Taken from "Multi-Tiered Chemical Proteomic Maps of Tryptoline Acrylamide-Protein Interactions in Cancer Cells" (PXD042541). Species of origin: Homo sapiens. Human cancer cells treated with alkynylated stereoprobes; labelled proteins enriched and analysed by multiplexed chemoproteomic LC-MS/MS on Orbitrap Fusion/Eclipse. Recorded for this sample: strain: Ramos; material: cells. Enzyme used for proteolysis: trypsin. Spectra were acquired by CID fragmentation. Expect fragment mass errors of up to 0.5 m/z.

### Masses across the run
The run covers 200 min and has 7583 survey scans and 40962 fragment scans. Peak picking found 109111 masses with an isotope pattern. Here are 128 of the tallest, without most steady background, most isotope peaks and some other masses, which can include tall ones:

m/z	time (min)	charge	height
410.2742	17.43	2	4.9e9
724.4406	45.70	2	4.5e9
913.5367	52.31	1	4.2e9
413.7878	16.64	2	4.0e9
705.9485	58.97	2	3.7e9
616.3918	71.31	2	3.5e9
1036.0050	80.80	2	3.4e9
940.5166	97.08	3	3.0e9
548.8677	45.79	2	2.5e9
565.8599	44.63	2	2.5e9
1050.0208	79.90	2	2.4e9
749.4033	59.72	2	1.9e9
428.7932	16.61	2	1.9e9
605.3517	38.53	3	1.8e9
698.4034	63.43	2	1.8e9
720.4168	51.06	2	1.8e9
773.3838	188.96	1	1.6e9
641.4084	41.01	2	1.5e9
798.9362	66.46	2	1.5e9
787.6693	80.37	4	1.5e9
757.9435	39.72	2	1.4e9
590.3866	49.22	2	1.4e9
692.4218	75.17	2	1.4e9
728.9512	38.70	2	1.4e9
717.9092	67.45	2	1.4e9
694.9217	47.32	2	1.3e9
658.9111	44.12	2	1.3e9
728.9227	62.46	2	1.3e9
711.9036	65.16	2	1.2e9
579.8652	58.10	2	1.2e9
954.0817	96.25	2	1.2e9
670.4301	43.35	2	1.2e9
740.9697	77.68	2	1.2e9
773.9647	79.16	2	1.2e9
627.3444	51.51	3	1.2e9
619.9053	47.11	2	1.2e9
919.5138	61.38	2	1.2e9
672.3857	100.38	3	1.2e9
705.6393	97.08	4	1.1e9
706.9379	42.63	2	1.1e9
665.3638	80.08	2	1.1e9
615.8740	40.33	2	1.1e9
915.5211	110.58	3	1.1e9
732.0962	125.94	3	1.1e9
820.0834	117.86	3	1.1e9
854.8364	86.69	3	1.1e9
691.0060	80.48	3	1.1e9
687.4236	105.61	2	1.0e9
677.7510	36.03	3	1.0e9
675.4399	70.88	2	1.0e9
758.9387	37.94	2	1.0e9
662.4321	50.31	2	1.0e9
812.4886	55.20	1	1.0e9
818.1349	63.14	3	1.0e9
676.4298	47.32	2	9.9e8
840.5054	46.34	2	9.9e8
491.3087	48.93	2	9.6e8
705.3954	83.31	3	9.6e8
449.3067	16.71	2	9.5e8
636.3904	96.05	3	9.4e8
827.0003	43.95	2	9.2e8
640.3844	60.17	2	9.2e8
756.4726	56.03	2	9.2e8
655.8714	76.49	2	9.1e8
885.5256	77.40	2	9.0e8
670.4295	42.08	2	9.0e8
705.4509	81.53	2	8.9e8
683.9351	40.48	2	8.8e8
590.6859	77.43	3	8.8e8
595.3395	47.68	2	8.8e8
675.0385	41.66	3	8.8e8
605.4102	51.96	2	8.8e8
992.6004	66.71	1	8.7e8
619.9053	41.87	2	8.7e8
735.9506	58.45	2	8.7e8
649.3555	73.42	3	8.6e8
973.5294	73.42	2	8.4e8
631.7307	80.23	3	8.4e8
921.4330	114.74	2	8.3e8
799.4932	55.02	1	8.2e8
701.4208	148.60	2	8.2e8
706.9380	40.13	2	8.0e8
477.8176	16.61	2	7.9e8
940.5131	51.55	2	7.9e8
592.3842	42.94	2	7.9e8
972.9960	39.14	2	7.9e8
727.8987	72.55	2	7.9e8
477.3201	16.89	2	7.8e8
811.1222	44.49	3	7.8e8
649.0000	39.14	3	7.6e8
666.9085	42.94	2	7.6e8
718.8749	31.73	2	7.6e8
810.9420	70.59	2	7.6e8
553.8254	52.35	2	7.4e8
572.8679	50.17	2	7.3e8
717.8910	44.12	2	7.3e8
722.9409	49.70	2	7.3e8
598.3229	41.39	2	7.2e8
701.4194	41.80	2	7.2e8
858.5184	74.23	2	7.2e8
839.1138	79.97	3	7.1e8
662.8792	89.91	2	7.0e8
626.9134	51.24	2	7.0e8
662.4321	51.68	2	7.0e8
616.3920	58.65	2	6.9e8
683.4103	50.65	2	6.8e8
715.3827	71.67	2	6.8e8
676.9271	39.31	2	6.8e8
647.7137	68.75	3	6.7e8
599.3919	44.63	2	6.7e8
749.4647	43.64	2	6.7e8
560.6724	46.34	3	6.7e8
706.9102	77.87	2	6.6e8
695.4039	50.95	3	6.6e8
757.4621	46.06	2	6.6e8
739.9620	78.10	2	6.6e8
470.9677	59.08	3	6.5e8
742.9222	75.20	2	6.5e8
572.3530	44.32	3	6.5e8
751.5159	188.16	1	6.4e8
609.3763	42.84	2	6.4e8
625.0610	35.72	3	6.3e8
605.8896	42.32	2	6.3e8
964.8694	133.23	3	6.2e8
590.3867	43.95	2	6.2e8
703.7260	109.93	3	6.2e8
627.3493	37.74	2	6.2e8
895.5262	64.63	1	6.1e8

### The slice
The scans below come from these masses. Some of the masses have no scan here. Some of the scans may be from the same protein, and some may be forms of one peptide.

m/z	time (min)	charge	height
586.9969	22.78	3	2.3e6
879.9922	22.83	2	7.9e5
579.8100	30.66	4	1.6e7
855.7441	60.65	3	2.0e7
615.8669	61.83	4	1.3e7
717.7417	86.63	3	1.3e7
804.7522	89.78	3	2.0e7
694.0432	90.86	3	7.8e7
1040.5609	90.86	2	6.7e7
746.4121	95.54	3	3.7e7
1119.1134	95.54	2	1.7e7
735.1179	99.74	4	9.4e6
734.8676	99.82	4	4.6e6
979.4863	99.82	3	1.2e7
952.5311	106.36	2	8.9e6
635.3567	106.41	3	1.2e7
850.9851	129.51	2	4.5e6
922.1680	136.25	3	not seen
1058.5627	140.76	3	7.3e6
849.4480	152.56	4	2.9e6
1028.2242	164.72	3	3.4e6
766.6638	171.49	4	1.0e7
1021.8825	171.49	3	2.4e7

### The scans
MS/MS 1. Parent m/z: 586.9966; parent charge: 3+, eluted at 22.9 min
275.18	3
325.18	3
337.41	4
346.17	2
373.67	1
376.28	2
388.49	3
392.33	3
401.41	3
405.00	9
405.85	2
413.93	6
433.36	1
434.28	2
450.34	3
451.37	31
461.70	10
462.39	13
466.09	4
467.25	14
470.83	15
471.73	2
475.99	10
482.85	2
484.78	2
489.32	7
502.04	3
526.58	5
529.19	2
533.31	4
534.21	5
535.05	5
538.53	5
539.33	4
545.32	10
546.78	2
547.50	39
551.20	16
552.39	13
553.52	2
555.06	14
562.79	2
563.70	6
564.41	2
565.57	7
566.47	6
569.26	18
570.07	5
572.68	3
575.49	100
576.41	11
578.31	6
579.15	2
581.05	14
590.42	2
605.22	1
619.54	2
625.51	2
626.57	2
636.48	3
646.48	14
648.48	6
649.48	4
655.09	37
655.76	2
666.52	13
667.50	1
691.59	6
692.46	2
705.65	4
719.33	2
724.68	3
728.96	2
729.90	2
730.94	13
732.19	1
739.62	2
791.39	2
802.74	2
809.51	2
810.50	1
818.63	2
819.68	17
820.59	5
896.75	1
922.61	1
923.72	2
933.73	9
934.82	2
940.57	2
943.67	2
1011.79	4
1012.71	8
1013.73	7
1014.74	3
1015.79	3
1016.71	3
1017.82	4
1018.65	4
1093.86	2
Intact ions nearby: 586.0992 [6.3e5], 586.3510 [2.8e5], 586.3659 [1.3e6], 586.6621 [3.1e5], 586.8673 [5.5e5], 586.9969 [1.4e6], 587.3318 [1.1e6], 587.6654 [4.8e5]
Sequences that fit: {"[+304.2071]-AITTQNC[+57.0215]NTK[+304.2071]": "near certain"}
From: Mothers against decapentaplegic homolog 2 (SMAD2, Q15796)
Fragment annotation:
mz,ion
451.37,y1
666.52,y3
470.83,y5²⁺
376.28,b1
489.32,b2
590.42,b3
691.59,b4
819.68,b5
933.73,b6
467.25,b6²⁺
547.50,b7²⁺
655.09,b9²⁺
648.48,y3-H2O
581.05,precursor-H2O³⁺
667.50,y3 M+1
692.46,b4 M+1
820.59,b5 M+1
934.82,b6 M+1

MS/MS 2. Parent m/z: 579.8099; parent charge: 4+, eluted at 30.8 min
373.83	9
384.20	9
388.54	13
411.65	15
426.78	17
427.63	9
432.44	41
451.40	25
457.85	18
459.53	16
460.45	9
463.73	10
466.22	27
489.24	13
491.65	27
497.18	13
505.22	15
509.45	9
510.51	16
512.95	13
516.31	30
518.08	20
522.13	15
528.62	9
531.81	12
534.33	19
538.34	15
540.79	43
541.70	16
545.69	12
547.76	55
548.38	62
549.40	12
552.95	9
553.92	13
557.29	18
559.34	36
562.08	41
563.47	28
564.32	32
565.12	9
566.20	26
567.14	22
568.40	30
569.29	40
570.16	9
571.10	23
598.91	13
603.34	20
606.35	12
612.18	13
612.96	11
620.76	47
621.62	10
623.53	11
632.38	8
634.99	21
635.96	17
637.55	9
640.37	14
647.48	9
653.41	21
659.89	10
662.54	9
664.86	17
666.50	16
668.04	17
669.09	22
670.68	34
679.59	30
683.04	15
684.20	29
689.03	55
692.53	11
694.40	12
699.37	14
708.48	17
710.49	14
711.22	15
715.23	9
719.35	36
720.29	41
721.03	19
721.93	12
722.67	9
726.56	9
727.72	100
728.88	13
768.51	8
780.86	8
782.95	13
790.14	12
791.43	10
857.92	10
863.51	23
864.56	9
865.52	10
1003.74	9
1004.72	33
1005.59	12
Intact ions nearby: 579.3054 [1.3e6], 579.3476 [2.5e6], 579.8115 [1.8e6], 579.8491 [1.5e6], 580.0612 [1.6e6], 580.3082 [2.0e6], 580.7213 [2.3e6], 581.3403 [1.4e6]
Sequences that fit: {"[+304.2071]-K[+304.2071]DEVC[+57.0215]VNPYHYQR": "near certain"}
From: Mothers against decapentaplegic homolog 2 (SMAD2, Q15796) (or a close relative)
Fragment annotation:
mz,ion
466.22,y3
603.34,y4
863.51,y6
432.44,y6²⁺
540.79,b4²⁺
620.76,b5²⁺
670.68,b6²⁺
727.72,b7²⁺
489.24,y7²⁺ or y11³⁺
864.56,y6 M+1

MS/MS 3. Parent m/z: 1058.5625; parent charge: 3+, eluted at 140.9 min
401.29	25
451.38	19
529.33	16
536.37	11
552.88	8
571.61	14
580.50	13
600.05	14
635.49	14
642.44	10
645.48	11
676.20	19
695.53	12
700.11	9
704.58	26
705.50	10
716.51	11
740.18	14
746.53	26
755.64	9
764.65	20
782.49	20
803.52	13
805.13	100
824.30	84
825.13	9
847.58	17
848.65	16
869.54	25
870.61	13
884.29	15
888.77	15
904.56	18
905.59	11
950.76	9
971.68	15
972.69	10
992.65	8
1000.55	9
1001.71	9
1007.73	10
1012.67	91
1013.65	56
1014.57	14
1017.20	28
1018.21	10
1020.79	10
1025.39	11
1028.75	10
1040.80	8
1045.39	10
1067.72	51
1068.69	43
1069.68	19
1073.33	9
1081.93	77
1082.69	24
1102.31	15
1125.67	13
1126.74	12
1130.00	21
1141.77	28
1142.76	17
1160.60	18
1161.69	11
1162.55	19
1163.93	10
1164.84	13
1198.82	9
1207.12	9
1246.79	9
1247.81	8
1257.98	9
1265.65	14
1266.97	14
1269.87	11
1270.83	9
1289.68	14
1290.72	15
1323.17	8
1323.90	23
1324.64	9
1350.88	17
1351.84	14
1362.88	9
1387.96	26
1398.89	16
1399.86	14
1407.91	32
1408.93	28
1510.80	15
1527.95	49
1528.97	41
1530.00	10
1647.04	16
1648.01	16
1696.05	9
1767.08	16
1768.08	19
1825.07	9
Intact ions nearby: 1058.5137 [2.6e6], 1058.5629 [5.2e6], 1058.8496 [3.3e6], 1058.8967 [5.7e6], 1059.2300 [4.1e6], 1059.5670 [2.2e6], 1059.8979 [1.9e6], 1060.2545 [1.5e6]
Sequences that fit: {"[+304.2071]-GSSPLGPAGLGAEEPAAGPQLPSWLQPER": "near certain"}
From: Protein Mis18-beta (OIP5, O43482)
Fragment annotation:
mz,ion
401.29,y3
529.33,y4
642.44,y5
1012.67,y8
1125.67,y9
1350.88,y11
676.20,y11²⁺
1407.91,y12
704.58,y12²⁺
740.18,y13²⁺
1647.04,y15
824.30,y15²⁺
888.77,y16²⁺
1017.20,y19²⁺
1102.31,y21²⁺
536.37,b3
746.53,b5
803.52,b6
971.68,b8
1028.75,b9
1141.77,b10
1198.82,b11
1269.87,b12
1398.89,b13
1527.95,b14
764.65,b14²⁺
1696.05,b16
1767.08,b17
884.29,b17²⁺
1025.39,b20²⁺
1081.93,b21²⁺
1266.97,b24²⁺
755.64,b14-H2O²⁺
1164.84,b23-H2O²⁺
972.69,b8 M+1
1013.65,y8 M+1
1142.76,b10 M+1
1270.83,b12 M+1
1351.84,y11 M+1
1399.86,b13 M+1
1408.93,y12 M+1
1528.97,b14 M+1
1648.01,y15 M+1
1768.08,b17 M+1

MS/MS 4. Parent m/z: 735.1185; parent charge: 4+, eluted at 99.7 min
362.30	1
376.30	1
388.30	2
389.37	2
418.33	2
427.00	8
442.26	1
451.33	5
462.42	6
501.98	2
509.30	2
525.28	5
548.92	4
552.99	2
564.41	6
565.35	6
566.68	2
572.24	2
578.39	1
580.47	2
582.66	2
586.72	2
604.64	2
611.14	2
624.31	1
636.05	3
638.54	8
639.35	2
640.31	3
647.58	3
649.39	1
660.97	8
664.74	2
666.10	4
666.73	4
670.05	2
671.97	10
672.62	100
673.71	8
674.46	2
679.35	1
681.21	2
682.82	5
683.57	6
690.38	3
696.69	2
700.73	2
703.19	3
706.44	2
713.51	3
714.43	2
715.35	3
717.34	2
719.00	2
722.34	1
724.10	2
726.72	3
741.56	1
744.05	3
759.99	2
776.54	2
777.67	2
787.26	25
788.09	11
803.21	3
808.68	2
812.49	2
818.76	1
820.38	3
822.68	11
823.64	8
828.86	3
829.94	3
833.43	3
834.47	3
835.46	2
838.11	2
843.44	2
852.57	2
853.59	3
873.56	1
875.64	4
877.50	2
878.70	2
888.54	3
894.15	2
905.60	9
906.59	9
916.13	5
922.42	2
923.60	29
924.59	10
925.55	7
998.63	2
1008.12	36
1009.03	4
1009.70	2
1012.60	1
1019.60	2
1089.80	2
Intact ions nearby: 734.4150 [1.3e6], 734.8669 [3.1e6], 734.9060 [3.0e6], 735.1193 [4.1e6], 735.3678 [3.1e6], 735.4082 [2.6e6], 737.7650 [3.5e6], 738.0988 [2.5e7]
Sequences that fit: {"[+304.2071]-GFGDGGGAPSWAPEDAWMGTHPK[+304.2071] isolated at M+1": "near certain"}
From: tRNA-splicing endonuclease subunit Sen15 (TSEN15, Q8WW01)
Fragment annotation:
mz,ion
451.33,y1
843.44,y5
822.68,y12²⁺
671.97,y15³⁺
509.30,b2
681.21,b4
852.57,b7
923.60,b8
905.60,b8-H2O
638.54,b11-H2O²⁺
787.26,y11²⁺ or b14-H2O²⁺
924.59,b8 M+1

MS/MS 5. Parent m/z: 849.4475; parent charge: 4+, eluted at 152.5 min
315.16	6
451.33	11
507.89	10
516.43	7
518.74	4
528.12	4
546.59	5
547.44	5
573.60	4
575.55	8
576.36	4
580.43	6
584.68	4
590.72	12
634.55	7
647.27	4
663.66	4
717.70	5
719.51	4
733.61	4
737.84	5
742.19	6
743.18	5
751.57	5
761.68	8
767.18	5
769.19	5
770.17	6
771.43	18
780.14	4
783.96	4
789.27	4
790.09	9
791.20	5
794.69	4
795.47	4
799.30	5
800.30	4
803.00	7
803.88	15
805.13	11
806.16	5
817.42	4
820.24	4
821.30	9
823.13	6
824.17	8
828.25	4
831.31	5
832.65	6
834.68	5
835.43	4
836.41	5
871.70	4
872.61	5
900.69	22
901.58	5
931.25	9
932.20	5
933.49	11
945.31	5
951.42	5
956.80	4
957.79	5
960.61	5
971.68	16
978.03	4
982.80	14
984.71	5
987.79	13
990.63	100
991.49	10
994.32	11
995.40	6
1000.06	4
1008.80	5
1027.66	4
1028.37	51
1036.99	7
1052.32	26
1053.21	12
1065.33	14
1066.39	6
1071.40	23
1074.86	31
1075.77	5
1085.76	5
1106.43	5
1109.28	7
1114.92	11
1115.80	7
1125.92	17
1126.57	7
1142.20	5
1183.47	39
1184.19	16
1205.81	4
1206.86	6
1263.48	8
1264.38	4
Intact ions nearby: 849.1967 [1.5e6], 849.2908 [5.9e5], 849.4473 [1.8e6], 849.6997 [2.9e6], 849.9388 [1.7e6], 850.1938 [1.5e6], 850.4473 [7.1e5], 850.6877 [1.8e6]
Sequences that fit: {"[+304.2071]-EYQVETIVDTLC[+57.0215]TNMLSDK[+304.2071]EQ[+0.9840]LR": "toss-up", "[+304.2071]-EYQVETIVDTLC[+57.0215]TN[+0.9840]MLSDK[+304.2071]EQLR": "long shot", "[+304.2071]-EYQVETIVDTLC[+57.0215]TNMLSDK[+304.2071]EQLR isolated at M+1": "long shot"}
From: Cullin-associated NEDD8-dissociated protein 1 (CAND1, Q86VP6), if the peptide is right
Fragment annotation, taking the likeliest candidate:
mz,ion
900.69,y12²⁺
1065.33,y15²⁺
1114.92,y16²⁺
933.49,y21³⁺
960.61,y5-H2O

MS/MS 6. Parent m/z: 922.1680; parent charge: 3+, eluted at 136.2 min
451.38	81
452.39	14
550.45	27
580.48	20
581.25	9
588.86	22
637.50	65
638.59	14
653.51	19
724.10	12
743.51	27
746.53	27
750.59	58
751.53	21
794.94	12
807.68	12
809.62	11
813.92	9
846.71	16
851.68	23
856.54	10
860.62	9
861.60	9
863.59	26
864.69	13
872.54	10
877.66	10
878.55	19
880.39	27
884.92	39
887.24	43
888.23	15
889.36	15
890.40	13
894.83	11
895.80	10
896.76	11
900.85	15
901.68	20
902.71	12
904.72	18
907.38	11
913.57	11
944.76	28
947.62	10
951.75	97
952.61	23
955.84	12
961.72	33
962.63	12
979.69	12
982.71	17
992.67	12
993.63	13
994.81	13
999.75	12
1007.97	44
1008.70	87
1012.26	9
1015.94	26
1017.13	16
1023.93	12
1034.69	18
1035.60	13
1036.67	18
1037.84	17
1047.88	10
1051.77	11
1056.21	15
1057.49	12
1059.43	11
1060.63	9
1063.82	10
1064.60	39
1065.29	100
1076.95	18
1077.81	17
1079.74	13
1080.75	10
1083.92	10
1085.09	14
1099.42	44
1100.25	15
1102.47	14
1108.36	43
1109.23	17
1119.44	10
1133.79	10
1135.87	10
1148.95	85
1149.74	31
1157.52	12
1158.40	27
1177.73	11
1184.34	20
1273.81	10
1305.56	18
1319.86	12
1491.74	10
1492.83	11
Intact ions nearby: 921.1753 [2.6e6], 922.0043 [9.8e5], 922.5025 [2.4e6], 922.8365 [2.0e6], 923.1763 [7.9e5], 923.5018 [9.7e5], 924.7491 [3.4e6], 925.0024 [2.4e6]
Sequences that fit: {"[+304.2071]-RNQDNEDEWPLAEILSVK[+304.2071]": "near certain"}
From: Histone acetyltransferase KAT5 (KAT5, Q92993)
Fragment annotation:
mz,ion
451.38,y1
550.45,y2
637.50,y3
750.59,y4
863.59,y5
992.67,y6
1063.82,y7
1273.81,y9
1305.56,b8
653.51,b8²⁺
1491.74,b9
746.53,b9²⁺
851.68,b11²⁺
887.24,b12²⁺
951.75,b13²⁺
1007.97,b14²⁺
1064.60,b15²⁺
1108.36,b16²⁺
588.86,b7²⁺ or y8²⁺
794.94,b10²⁺ or y11²⁺
452.39,y1 M+1
638.59,y3 M+1
751.53,y4 M+1
864.69,y5 M+1

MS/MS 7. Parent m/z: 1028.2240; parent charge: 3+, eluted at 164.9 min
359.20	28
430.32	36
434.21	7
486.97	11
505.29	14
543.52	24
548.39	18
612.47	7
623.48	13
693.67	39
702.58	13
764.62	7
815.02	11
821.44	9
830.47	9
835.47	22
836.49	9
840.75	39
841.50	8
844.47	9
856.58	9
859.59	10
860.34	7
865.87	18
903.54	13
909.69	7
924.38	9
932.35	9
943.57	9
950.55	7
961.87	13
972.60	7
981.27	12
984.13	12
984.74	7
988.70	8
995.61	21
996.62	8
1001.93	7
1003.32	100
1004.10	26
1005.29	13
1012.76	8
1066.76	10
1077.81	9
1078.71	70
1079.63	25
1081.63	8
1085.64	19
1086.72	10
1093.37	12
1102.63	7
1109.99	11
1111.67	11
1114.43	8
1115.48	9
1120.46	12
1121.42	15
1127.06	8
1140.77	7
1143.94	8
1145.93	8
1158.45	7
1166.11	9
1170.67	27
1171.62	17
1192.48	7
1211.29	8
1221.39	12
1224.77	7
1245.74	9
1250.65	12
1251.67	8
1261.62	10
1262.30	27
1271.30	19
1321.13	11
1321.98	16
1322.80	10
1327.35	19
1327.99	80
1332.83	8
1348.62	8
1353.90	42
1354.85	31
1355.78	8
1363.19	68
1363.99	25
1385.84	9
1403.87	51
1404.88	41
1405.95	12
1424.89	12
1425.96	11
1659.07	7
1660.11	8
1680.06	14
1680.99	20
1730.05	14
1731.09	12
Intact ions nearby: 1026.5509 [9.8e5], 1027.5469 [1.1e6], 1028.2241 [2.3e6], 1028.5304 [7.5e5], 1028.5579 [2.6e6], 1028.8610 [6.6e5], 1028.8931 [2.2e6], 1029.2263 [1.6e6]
Sequences that fit: {"[+304.2071]-EAPGSLLLC[+57.0215]SAPSAAPEALVDSVIAPSR": "near certain"}
From: Alpha-ketoglutarate-dependent dioxygenase alkB homolog 4 (ALKBH4, Q9NXW9)
Fragment annotation:
mz,ion
359.20,y3
430.32,y4
543.52,y5
844.47,y8
943.57,y9
1353.90,y13
1424.89,y14
1680.06,y17
840.75,y17²⁺
434.21,b1
505.29,b2
859.59,b6
972.60,b7
1085.64,b8
1245.74,b9
1332.83,b10
1403.87,b11
1659.07,b14
1730.05,b15
865.87,b15²⁺
1120.46,b20²⁺
1221.39,b22²⁺
1327.35,b24²⁺
1363.19,b25²⁺
1385.84,b11-H2O
856.58,b15-H2O²⁺
1086.72,b8 M+1
1354.85,y13 M+1
1404.88,b11 M+1
1425.96,y14 M+1
1660.11,b14 M+1
1731.09,b15 M+1

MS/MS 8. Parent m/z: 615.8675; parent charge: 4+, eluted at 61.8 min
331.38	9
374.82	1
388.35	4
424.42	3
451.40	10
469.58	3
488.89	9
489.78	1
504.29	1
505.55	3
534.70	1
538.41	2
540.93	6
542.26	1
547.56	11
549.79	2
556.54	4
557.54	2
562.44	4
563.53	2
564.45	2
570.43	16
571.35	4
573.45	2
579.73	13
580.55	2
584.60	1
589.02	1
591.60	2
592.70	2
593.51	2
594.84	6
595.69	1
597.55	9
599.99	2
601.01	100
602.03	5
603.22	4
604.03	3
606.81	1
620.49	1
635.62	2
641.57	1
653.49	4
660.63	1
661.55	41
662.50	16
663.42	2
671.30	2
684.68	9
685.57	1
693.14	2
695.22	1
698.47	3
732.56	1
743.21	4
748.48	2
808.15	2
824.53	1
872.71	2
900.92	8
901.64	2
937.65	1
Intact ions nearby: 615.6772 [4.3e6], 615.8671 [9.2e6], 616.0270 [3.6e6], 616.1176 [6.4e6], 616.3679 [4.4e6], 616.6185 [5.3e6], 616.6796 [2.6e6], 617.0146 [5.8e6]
Sequences that fit: {"[+304.2071]-HLYEEYVEK[+304.2071]PLK[+304.2071]": "near certain"}
From: Bromodomain-containing protein 7 (BRD7, Q9NPI1)
Fragment annotation:
mz,ion
451.40,y1
331.38,y3²⁺
547.56,y4²⁺
743.21,y7²⁺
424.42,b4²⁺
488.89,b5²⁺
570.43,b6²⁺
684.68,b8²⁺
601.01,b9³⁺
661.55,y3 or y6²⁺

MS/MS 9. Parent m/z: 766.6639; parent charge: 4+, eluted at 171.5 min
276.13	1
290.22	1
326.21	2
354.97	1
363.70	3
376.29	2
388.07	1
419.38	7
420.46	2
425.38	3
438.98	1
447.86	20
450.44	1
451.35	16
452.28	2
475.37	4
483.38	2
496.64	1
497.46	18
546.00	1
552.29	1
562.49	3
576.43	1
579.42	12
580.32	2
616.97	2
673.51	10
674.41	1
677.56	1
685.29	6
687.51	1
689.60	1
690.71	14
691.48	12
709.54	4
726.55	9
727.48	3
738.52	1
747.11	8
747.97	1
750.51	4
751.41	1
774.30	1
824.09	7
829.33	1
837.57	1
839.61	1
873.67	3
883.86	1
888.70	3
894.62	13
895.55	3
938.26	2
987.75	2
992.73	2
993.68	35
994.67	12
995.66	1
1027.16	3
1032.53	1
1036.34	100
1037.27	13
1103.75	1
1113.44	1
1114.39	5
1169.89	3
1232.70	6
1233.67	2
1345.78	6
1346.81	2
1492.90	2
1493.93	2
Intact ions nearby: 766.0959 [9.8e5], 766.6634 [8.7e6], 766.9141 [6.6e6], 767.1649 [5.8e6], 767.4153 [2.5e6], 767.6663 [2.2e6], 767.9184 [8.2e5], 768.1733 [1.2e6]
Sequences that fit: {"[+304.2071]-AVTNFGVPVEVFDSEEAEIFQK[+304.2071]": "near certain"}
From: Bromodomain-containing protein 7 (BRD7, Q9NPI1)
Fragment annotation:
mz,ion
451.35,y1
579.42,y2
726.55,y3
750.51,y10²⁺
824.09,y11²⁺
873.67,y12²⁺
938.26,y13²⁺
1036.34,y15²⁺
1114.39,y17²⁺
475.37,b2
419.38,b5²⁺
894.62,b6
447.86,b6²⁺
993.68,b7
497.46,b7²⁺
1169.89,b19²⁺
562.49,y2-NH3
1027.16,y15-H2O²⁺
673.51,b4-NH3
452.28,y1 M+1
580.32,y2 M+1
674.41,b4-NH3 M+1
727.48,y3 M+1
895.55,b6 M+1
994.67,b7 M+1

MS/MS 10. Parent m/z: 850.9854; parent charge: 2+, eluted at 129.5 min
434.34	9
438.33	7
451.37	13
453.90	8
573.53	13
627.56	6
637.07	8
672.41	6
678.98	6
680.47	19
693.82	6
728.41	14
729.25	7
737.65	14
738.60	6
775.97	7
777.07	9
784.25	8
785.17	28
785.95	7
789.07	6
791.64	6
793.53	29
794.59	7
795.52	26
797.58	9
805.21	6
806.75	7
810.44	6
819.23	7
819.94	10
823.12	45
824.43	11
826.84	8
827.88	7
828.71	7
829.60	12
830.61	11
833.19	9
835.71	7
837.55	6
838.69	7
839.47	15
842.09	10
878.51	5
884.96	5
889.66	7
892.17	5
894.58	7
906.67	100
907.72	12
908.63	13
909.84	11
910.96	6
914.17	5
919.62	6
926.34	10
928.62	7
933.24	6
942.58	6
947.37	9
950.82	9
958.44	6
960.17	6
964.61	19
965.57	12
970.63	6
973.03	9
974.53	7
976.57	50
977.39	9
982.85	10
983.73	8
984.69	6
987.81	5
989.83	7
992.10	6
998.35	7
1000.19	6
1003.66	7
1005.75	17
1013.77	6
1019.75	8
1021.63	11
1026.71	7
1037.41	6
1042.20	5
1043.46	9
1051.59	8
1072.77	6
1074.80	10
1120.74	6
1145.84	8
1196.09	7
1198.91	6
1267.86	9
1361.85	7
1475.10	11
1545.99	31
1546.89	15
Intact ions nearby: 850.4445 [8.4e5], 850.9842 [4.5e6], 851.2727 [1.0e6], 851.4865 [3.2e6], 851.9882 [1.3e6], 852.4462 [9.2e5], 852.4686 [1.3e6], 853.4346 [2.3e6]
Sequences that fit: {"[+304.2071]-EFVLLPAASELAH": "near certain"}
From: Serine/threonine-protein kinase D2 (PRKD2, Q9BZL6)
Fragment annotation:
mz,ion
795.52,y8
908.63,y9
1021.63,y10
1120.74,y11
1267.86,y12
434.34,b1
680.47,b3
793.53,b4
906.67,b5
1074.80,b7
1145.84,b8
1361.85,b10
1545.99,b12
451.37,y4-H2O
842.09,precursor-H2O²⁺
794.59,b4 M+1
907.72,b5 M+1
1546.89,b12 M+1

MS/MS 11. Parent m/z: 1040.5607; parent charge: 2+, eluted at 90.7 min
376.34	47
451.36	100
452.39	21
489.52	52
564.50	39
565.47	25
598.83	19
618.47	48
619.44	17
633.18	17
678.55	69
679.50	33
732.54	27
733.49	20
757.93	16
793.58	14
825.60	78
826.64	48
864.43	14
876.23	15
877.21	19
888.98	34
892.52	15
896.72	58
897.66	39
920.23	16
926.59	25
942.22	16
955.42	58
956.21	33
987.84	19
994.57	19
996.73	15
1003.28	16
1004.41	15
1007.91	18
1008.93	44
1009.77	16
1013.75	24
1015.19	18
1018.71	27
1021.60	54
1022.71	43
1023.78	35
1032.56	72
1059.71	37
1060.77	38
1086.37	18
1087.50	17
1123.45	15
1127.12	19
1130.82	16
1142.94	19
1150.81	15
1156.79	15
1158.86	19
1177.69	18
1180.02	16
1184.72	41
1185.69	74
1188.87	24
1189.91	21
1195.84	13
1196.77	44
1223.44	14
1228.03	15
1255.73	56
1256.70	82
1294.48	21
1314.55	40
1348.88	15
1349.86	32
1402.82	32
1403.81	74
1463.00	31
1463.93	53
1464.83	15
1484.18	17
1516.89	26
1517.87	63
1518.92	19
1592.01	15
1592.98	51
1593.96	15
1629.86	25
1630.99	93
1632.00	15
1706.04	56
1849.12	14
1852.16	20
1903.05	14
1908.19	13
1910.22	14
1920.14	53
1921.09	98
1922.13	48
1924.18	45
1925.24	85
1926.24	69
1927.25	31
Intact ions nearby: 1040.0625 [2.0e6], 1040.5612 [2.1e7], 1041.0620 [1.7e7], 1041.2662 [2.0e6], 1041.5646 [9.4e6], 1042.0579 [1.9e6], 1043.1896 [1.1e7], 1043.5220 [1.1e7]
Sequences that fit: {"[+304.2071]-AIENC[+57.0215]EYAFNLK[+304.2071]": "near certain"}
From: Mothers against decapentaplegic homolog 2 (SMAD2, Q15796)
Fragment annotation:
mz,ion
451.36,y1
564.50,y2
678.55,y3
825.60,y4
896.72,y5
1059.71,y6
1188.87,y7
1348.88,y8
1463.00,y9
1592.01,y10
376.34,b1
489.52,b2
618.47,b3
732.54,b4
892.52,b5
1021.60,b6
1184.72,b7
1255.73,b8
1402.82,b9
1516.89,b10
1629.86,b11
452.39,y1 M+1
619.44,b3 M+1
679.50,y3 M+1
826.64,y4 M+1
897.66,y5 M+1
1022.71,b6 M+1
1189.91,y7 M+1

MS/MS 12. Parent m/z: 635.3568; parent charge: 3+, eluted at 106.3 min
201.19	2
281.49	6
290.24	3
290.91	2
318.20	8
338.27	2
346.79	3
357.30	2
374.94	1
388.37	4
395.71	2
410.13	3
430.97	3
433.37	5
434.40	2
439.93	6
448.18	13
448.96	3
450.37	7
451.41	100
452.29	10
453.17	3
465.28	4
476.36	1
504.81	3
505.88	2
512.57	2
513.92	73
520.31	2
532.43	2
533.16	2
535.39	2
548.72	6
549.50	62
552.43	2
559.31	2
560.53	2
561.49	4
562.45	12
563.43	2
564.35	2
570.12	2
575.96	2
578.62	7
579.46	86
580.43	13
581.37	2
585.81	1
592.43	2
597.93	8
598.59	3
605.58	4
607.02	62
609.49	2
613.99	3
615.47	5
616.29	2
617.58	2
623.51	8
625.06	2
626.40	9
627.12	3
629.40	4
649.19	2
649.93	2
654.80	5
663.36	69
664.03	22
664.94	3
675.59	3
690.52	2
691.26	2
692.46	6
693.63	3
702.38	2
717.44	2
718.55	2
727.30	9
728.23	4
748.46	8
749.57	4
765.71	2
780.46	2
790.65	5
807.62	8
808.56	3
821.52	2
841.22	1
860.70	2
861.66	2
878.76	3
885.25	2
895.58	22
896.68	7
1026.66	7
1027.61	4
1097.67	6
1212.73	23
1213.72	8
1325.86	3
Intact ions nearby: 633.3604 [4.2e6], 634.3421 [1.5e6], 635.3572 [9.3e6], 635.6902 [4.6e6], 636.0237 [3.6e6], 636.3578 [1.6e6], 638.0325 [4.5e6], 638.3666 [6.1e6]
Sequences that fit: {"[+304.2071]-QSIDFMADLQK[+304.2071]": "near certain"}
From: Bromodomain-containing protein 7 (BRD7, Q9NPI1)
Fragment annotation:
mz,ion
451.41,y1
579.46,y2
290.24,y2²⁺
692.46,y3
346.79,y3²⁺
807.62,y4
878.76,y5
748.46,b4
895.58,b5
448.18,b5²⁺
1026.66,b6
513.92,b6²⁺
1097.67,b7
549.50,b7²⁺
1212.73,b8
607.02,b8²⁺
1325.86,b9
663.36,b9²⁺
561.49,y2-H2O
562.45,y2-NH3
615.47,b3-H2O
727.30,b10²⁺ or y10-H2O²⁺
452.29,y1 M+1
563.43,y2-NH3 M+1
580.43,y2 M+1
616.29,b3-H2O M+1
693.63,y3 M+1
749.57,b4 M+1
808.56,y4 M+1
896.68,b5 M+1
1027.61,b6 M+1
1213.72,b8 M+1

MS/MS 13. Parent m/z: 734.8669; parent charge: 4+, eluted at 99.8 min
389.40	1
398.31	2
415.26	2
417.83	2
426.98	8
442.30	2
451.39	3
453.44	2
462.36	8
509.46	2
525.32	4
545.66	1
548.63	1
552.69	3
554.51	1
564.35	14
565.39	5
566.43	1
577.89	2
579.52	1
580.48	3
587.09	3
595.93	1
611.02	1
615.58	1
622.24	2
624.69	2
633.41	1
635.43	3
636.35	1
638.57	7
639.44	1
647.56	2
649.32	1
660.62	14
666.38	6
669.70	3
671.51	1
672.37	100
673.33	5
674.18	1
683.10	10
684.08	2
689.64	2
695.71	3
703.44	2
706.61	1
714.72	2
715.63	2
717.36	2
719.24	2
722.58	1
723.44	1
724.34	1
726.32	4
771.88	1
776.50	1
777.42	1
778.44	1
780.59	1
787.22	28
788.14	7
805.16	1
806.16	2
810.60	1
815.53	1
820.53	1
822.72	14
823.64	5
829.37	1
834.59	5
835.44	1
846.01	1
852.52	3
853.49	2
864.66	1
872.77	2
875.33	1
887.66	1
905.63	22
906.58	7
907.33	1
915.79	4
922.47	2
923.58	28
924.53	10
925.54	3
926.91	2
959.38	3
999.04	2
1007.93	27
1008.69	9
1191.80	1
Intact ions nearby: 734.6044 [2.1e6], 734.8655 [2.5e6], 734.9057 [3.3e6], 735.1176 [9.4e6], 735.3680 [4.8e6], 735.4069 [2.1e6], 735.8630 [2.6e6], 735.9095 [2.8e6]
Sequences that fit: {"[+304.2071]-GFGDGGGAPSWAPEDAWMGTHPK[+304.2071]": "near certain"}
From: tRNA-splicing endonuclease subunit Sen15 (TSEN15, Q8WW01)
Fragment annotation:
mz,ion
451.39,y1
822.72,y12²⁺
915.79,y13²⁺
1007.93,y15²⁺
672.37,y15³⁺
852.52,b7
426.98,b7²⁺
923.58,b8
462.36,b8²⁺
683.10,b12²⁺
905.63,b8-H2O
787.22,y11²⁺ or b14-H2O²⁺
853.49,b7 M+1
906.58,b8-H2O M+1
924.53,b8 M+1

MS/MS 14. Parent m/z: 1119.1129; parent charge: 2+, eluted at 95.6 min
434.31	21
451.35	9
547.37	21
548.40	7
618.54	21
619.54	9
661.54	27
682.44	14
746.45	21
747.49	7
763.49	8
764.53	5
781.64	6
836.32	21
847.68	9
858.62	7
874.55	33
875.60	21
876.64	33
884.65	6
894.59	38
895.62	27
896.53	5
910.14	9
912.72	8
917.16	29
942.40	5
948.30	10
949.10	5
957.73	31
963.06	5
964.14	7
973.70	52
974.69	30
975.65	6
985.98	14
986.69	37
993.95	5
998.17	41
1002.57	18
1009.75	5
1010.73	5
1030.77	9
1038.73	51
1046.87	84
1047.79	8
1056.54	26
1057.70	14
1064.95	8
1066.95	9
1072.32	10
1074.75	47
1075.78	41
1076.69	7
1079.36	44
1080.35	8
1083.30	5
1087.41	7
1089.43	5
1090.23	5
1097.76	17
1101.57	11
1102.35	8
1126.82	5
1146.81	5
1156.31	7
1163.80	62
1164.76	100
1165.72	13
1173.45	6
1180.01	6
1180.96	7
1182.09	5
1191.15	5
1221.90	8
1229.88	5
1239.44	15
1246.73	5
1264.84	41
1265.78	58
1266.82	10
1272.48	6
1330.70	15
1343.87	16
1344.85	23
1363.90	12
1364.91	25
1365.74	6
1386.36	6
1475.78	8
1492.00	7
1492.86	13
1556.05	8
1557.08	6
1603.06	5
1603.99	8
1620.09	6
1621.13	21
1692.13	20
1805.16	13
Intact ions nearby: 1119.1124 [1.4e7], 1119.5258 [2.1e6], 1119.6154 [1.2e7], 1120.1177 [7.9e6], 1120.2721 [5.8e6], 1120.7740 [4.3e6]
Sequences that fit: {"[+304.2071]-ELAQQVTPGDIVSTYGVR": "near certain"}
From: Bromodomain-containing protein 7 (BRD7, Q9NPI1)
Fragment annotation:
mz,ion
682.44,y6
781.64,y7
894.59,y8
1009.75,y9
1163.80,y11
1264.84,y12
1363.90,y13
1492.00,y14
1620.09,y15
434.31,b1
547.37,b2
618.54,b3
746.45,b4
874.55,b5
973.70,b6
1074.75,b7
1343.87,b10
1556.05,b12
763.49,y7-H2O
876.64,y8-H2O
1146.81,y11-NH3
1246.73,y12-H2O
1603.06,y15-NH3
1056.54,b7-H2O
548.40,b2 M+1
619.54,b3 M+1
747.49,b4 M+1
875.60,b5 M+1
895.62,y8 M+1
974.69,b6 M+1
1075.78,b7 M+1
1557.08,b12 M+1

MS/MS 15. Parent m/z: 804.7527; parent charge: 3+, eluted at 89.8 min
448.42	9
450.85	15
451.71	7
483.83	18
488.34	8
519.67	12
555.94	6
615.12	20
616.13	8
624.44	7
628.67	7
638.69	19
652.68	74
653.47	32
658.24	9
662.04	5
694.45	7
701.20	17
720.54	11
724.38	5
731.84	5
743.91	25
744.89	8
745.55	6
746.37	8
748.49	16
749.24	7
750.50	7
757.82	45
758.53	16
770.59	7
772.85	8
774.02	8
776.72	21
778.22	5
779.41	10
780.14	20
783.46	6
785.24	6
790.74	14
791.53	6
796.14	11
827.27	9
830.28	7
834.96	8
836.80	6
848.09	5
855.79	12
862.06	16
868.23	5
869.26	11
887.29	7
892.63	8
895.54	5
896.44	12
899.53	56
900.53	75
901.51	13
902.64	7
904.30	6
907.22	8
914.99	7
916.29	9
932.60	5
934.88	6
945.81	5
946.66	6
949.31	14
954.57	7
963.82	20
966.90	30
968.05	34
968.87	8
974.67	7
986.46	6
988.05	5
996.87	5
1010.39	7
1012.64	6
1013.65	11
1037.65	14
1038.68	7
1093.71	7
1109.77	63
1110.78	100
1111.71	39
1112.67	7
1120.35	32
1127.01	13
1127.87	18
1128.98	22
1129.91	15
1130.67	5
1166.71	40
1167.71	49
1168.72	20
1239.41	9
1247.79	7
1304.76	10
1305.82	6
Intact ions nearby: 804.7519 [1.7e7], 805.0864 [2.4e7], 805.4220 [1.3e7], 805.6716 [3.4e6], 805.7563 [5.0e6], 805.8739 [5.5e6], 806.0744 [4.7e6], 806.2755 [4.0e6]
Sequences that fit: {"[+304.2071]-WEQFAAEHPLPGSGLPTDR": "near certain"}
From: Serine/threonine-protein kinase D2 (PRKD2, Q9BZL6)
Fragment annotation:
mz,ion
488.34,y4
658.24,y6
745.55,y7
899.53,y9
1012.64,y10
1109.77,y11
748.49,b3
895.54,b4
1037.65,b6
1166.71,b7
652.68,b8²⁺
701.20,b9²⁺
757.82,b10²⁺
869.26,b13-H2O²⁺
1110.78,b18-H2O²⁺
720.54,a3
1038.68,b6 M+1

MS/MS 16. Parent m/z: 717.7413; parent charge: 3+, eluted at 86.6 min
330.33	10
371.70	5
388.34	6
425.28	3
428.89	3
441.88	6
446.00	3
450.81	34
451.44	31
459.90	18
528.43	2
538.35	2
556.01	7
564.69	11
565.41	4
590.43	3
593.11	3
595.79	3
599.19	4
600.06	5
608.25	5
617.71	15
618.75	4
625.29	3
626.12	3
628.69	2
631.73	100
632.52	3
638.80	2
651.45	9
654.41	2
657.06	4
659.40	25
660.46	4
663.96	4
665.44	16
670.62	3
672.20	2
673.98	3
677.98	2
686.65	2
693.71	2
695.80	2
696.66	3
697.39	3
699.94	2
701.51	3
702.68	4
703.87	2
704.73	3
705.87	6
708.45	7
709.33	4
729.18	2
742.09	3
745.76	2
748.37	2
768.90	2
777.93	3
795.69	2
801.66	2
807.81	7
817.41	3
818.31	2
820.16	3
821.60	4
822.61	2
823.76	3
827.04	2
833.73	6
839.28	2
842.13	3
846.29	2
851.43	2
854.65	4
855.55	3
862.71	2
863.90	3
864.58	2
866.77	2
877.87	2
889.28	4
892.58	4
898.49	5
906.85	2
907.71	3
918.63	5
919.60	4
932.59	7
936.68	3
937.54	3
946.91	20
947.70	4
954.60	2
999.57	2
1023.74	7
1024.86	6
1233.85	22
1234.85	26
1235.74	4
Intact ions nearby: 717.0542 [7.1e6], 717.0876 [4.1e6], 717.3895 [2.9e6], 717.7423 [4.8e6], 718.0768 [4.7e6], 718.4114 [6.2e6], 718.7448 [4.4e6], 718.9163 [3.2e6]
Sequences that fit: {"TGTPEK[+304.2071]PLSDLGLLSYR": "near certain"}
From: Histone acetyltransferase KAT5 (KAT5, Q92993)
Fragment annotation:
mz,ion
425.28,y3
538.35,y4
651.45,y5
708.45,y6
821.60,y7
936.68,y8
1233.85,y11
617.71,y11²⁺
946.91,y14²⁺
631.73,y14³⁺
665.44,y15³⁺
918.63,b6
564.69,b8²⁺
450.81,b6-H2O²⁺
459.90,b6²⁺ or y8-H2O²⁺
709.33,y6 M+1
822.61,y7 M+1

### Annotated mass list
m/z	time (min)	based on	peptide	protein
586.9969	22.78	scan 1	[+304.2071]-AITTQNC[+57.0215]NTK[+304.2071]	SMAD2
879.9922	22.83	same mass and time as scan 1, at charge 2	[+304.2071]-AITTQNC[+57.0215]NTK[+304.2071]	SMAD2
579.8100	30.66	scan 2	[+304.2071]-K[+304.2071]DEVC[+57.0215]VNPYHYQR	SMAD2 (or a close relative)
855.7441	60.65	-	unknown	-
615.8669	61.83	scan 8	[+304.2071]-HLYEEYVEK[+304.2071]PLK[+304.2071]	BRD7
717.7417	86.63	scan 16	TGTPEK[+304.2071]PLSDLGLLSYR	KAT5
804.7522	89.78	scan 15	[+304.2071]-WEQFAAEHPLPGSGLPTDR	PRKD2
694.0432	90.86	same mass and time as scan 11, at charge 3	[+304.2071]-AIENC[+57.0215]EYAFNLK[+304.2071]	SMAD2
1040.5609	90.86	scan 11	[+304.2071]-AIENC[+57.0215]EYAFNLK[+304.2071]	SMAD2
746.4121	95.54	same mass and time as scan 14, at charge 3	[+304.2071]-ELAQQVTPGDIVSTYGVR	BRD7
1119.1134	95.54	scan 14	[+304.2071]-ELAQQVTPGDIVSTYGVR	BRD7
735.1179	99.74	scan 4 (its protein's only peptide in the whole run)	[+304.2071]-GFGDGGGAPSWAPEDAWMGTHPK[+304.2071] isolated at M+1	TSEN15 (rests on one peptide)
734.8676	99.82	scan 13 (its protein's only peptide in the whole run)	[+304.2071]-GFGDGGGAPSWAPEDAWMGTHPK[+304.2071]	TSEN15 (rests on one peptide)
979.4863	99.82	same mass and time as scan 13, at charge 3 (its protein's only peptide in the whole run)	[+304.2071]-GFGDGGGAPSWAPEDAWMGTHPK[+304.2071]	TSEN15 (rests on one peptide)
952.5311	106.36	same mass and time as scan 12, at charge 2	[+304.2071]-QSIDFMADLQK[+304.2071]	BRD7
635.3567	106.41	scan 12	[+304.2071]-QSIDFMADLQK[+304.2071]	BRD7
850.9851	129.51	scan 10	[+304.2071]-EFVLLPAASELAH	PRKD2
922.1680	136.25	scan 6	[+304.2071]-RNQDNEDEWPLAEILSVK[+304.2071]	KAT5
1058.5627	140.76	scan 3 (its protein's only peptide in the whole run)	[+304.2071]-GSSPLGPAGLGAEEPAAGPQLPSWLQPER	OIP5 (rests on one peptide)
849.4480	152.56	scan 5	[+304.2071]-EYQVETIVDTLC[+57.0215]TNMLSDK[+304.2071]EQ[+0.9840]LR (only a guess)	CAND1, if the peptide is right
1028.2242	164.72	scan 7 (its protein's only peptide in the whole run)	[+304.2071]-EAPGSLLLC[+57.0215]SAPSAAPEALVDSVIAPSR	ALKBH4 (rests on one peptide)
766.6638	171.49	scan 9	[+304.2071]-AVTNFGVPVEVFDSEEAEIFQK[+304.2071]	BRD7
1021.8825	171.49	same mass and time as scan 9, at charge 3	[+304.2071]-AVTNFGVPVEVFDSEEAEIFQK[+304.2071]	BRD7

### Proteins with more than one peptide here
- Scans 1, 2 and 11: 3 peptides of Mothers against decapentaplegic homolog 2 (SMAD2, Q15796). These scans cover residues 64-73 and 145-169 of its 467 residues. 1 of the peptides could also come from a close relative.
- Scans 6 and 16: 2 peptides of Histone acetyltransferase KAT5 (KAT5, Q92993). These scans cover residues 18-35 and 399-415 of its 513 residues.
- Scans 8, 9, 12 and 14: 4 peptides of Bromodomain-containing protein 7 (BRD7, Q9NPI1). These scans cover residues 13-24, 242-252, 523-544 and 595-612 of its 651 residues.
- Scans 10 and 15: 2 peptides of Serine/threonine-protein kinase D2 (PRKD2, Q9BZL6). These scans cover residues 56-68 and 837-855 of its 878 residues.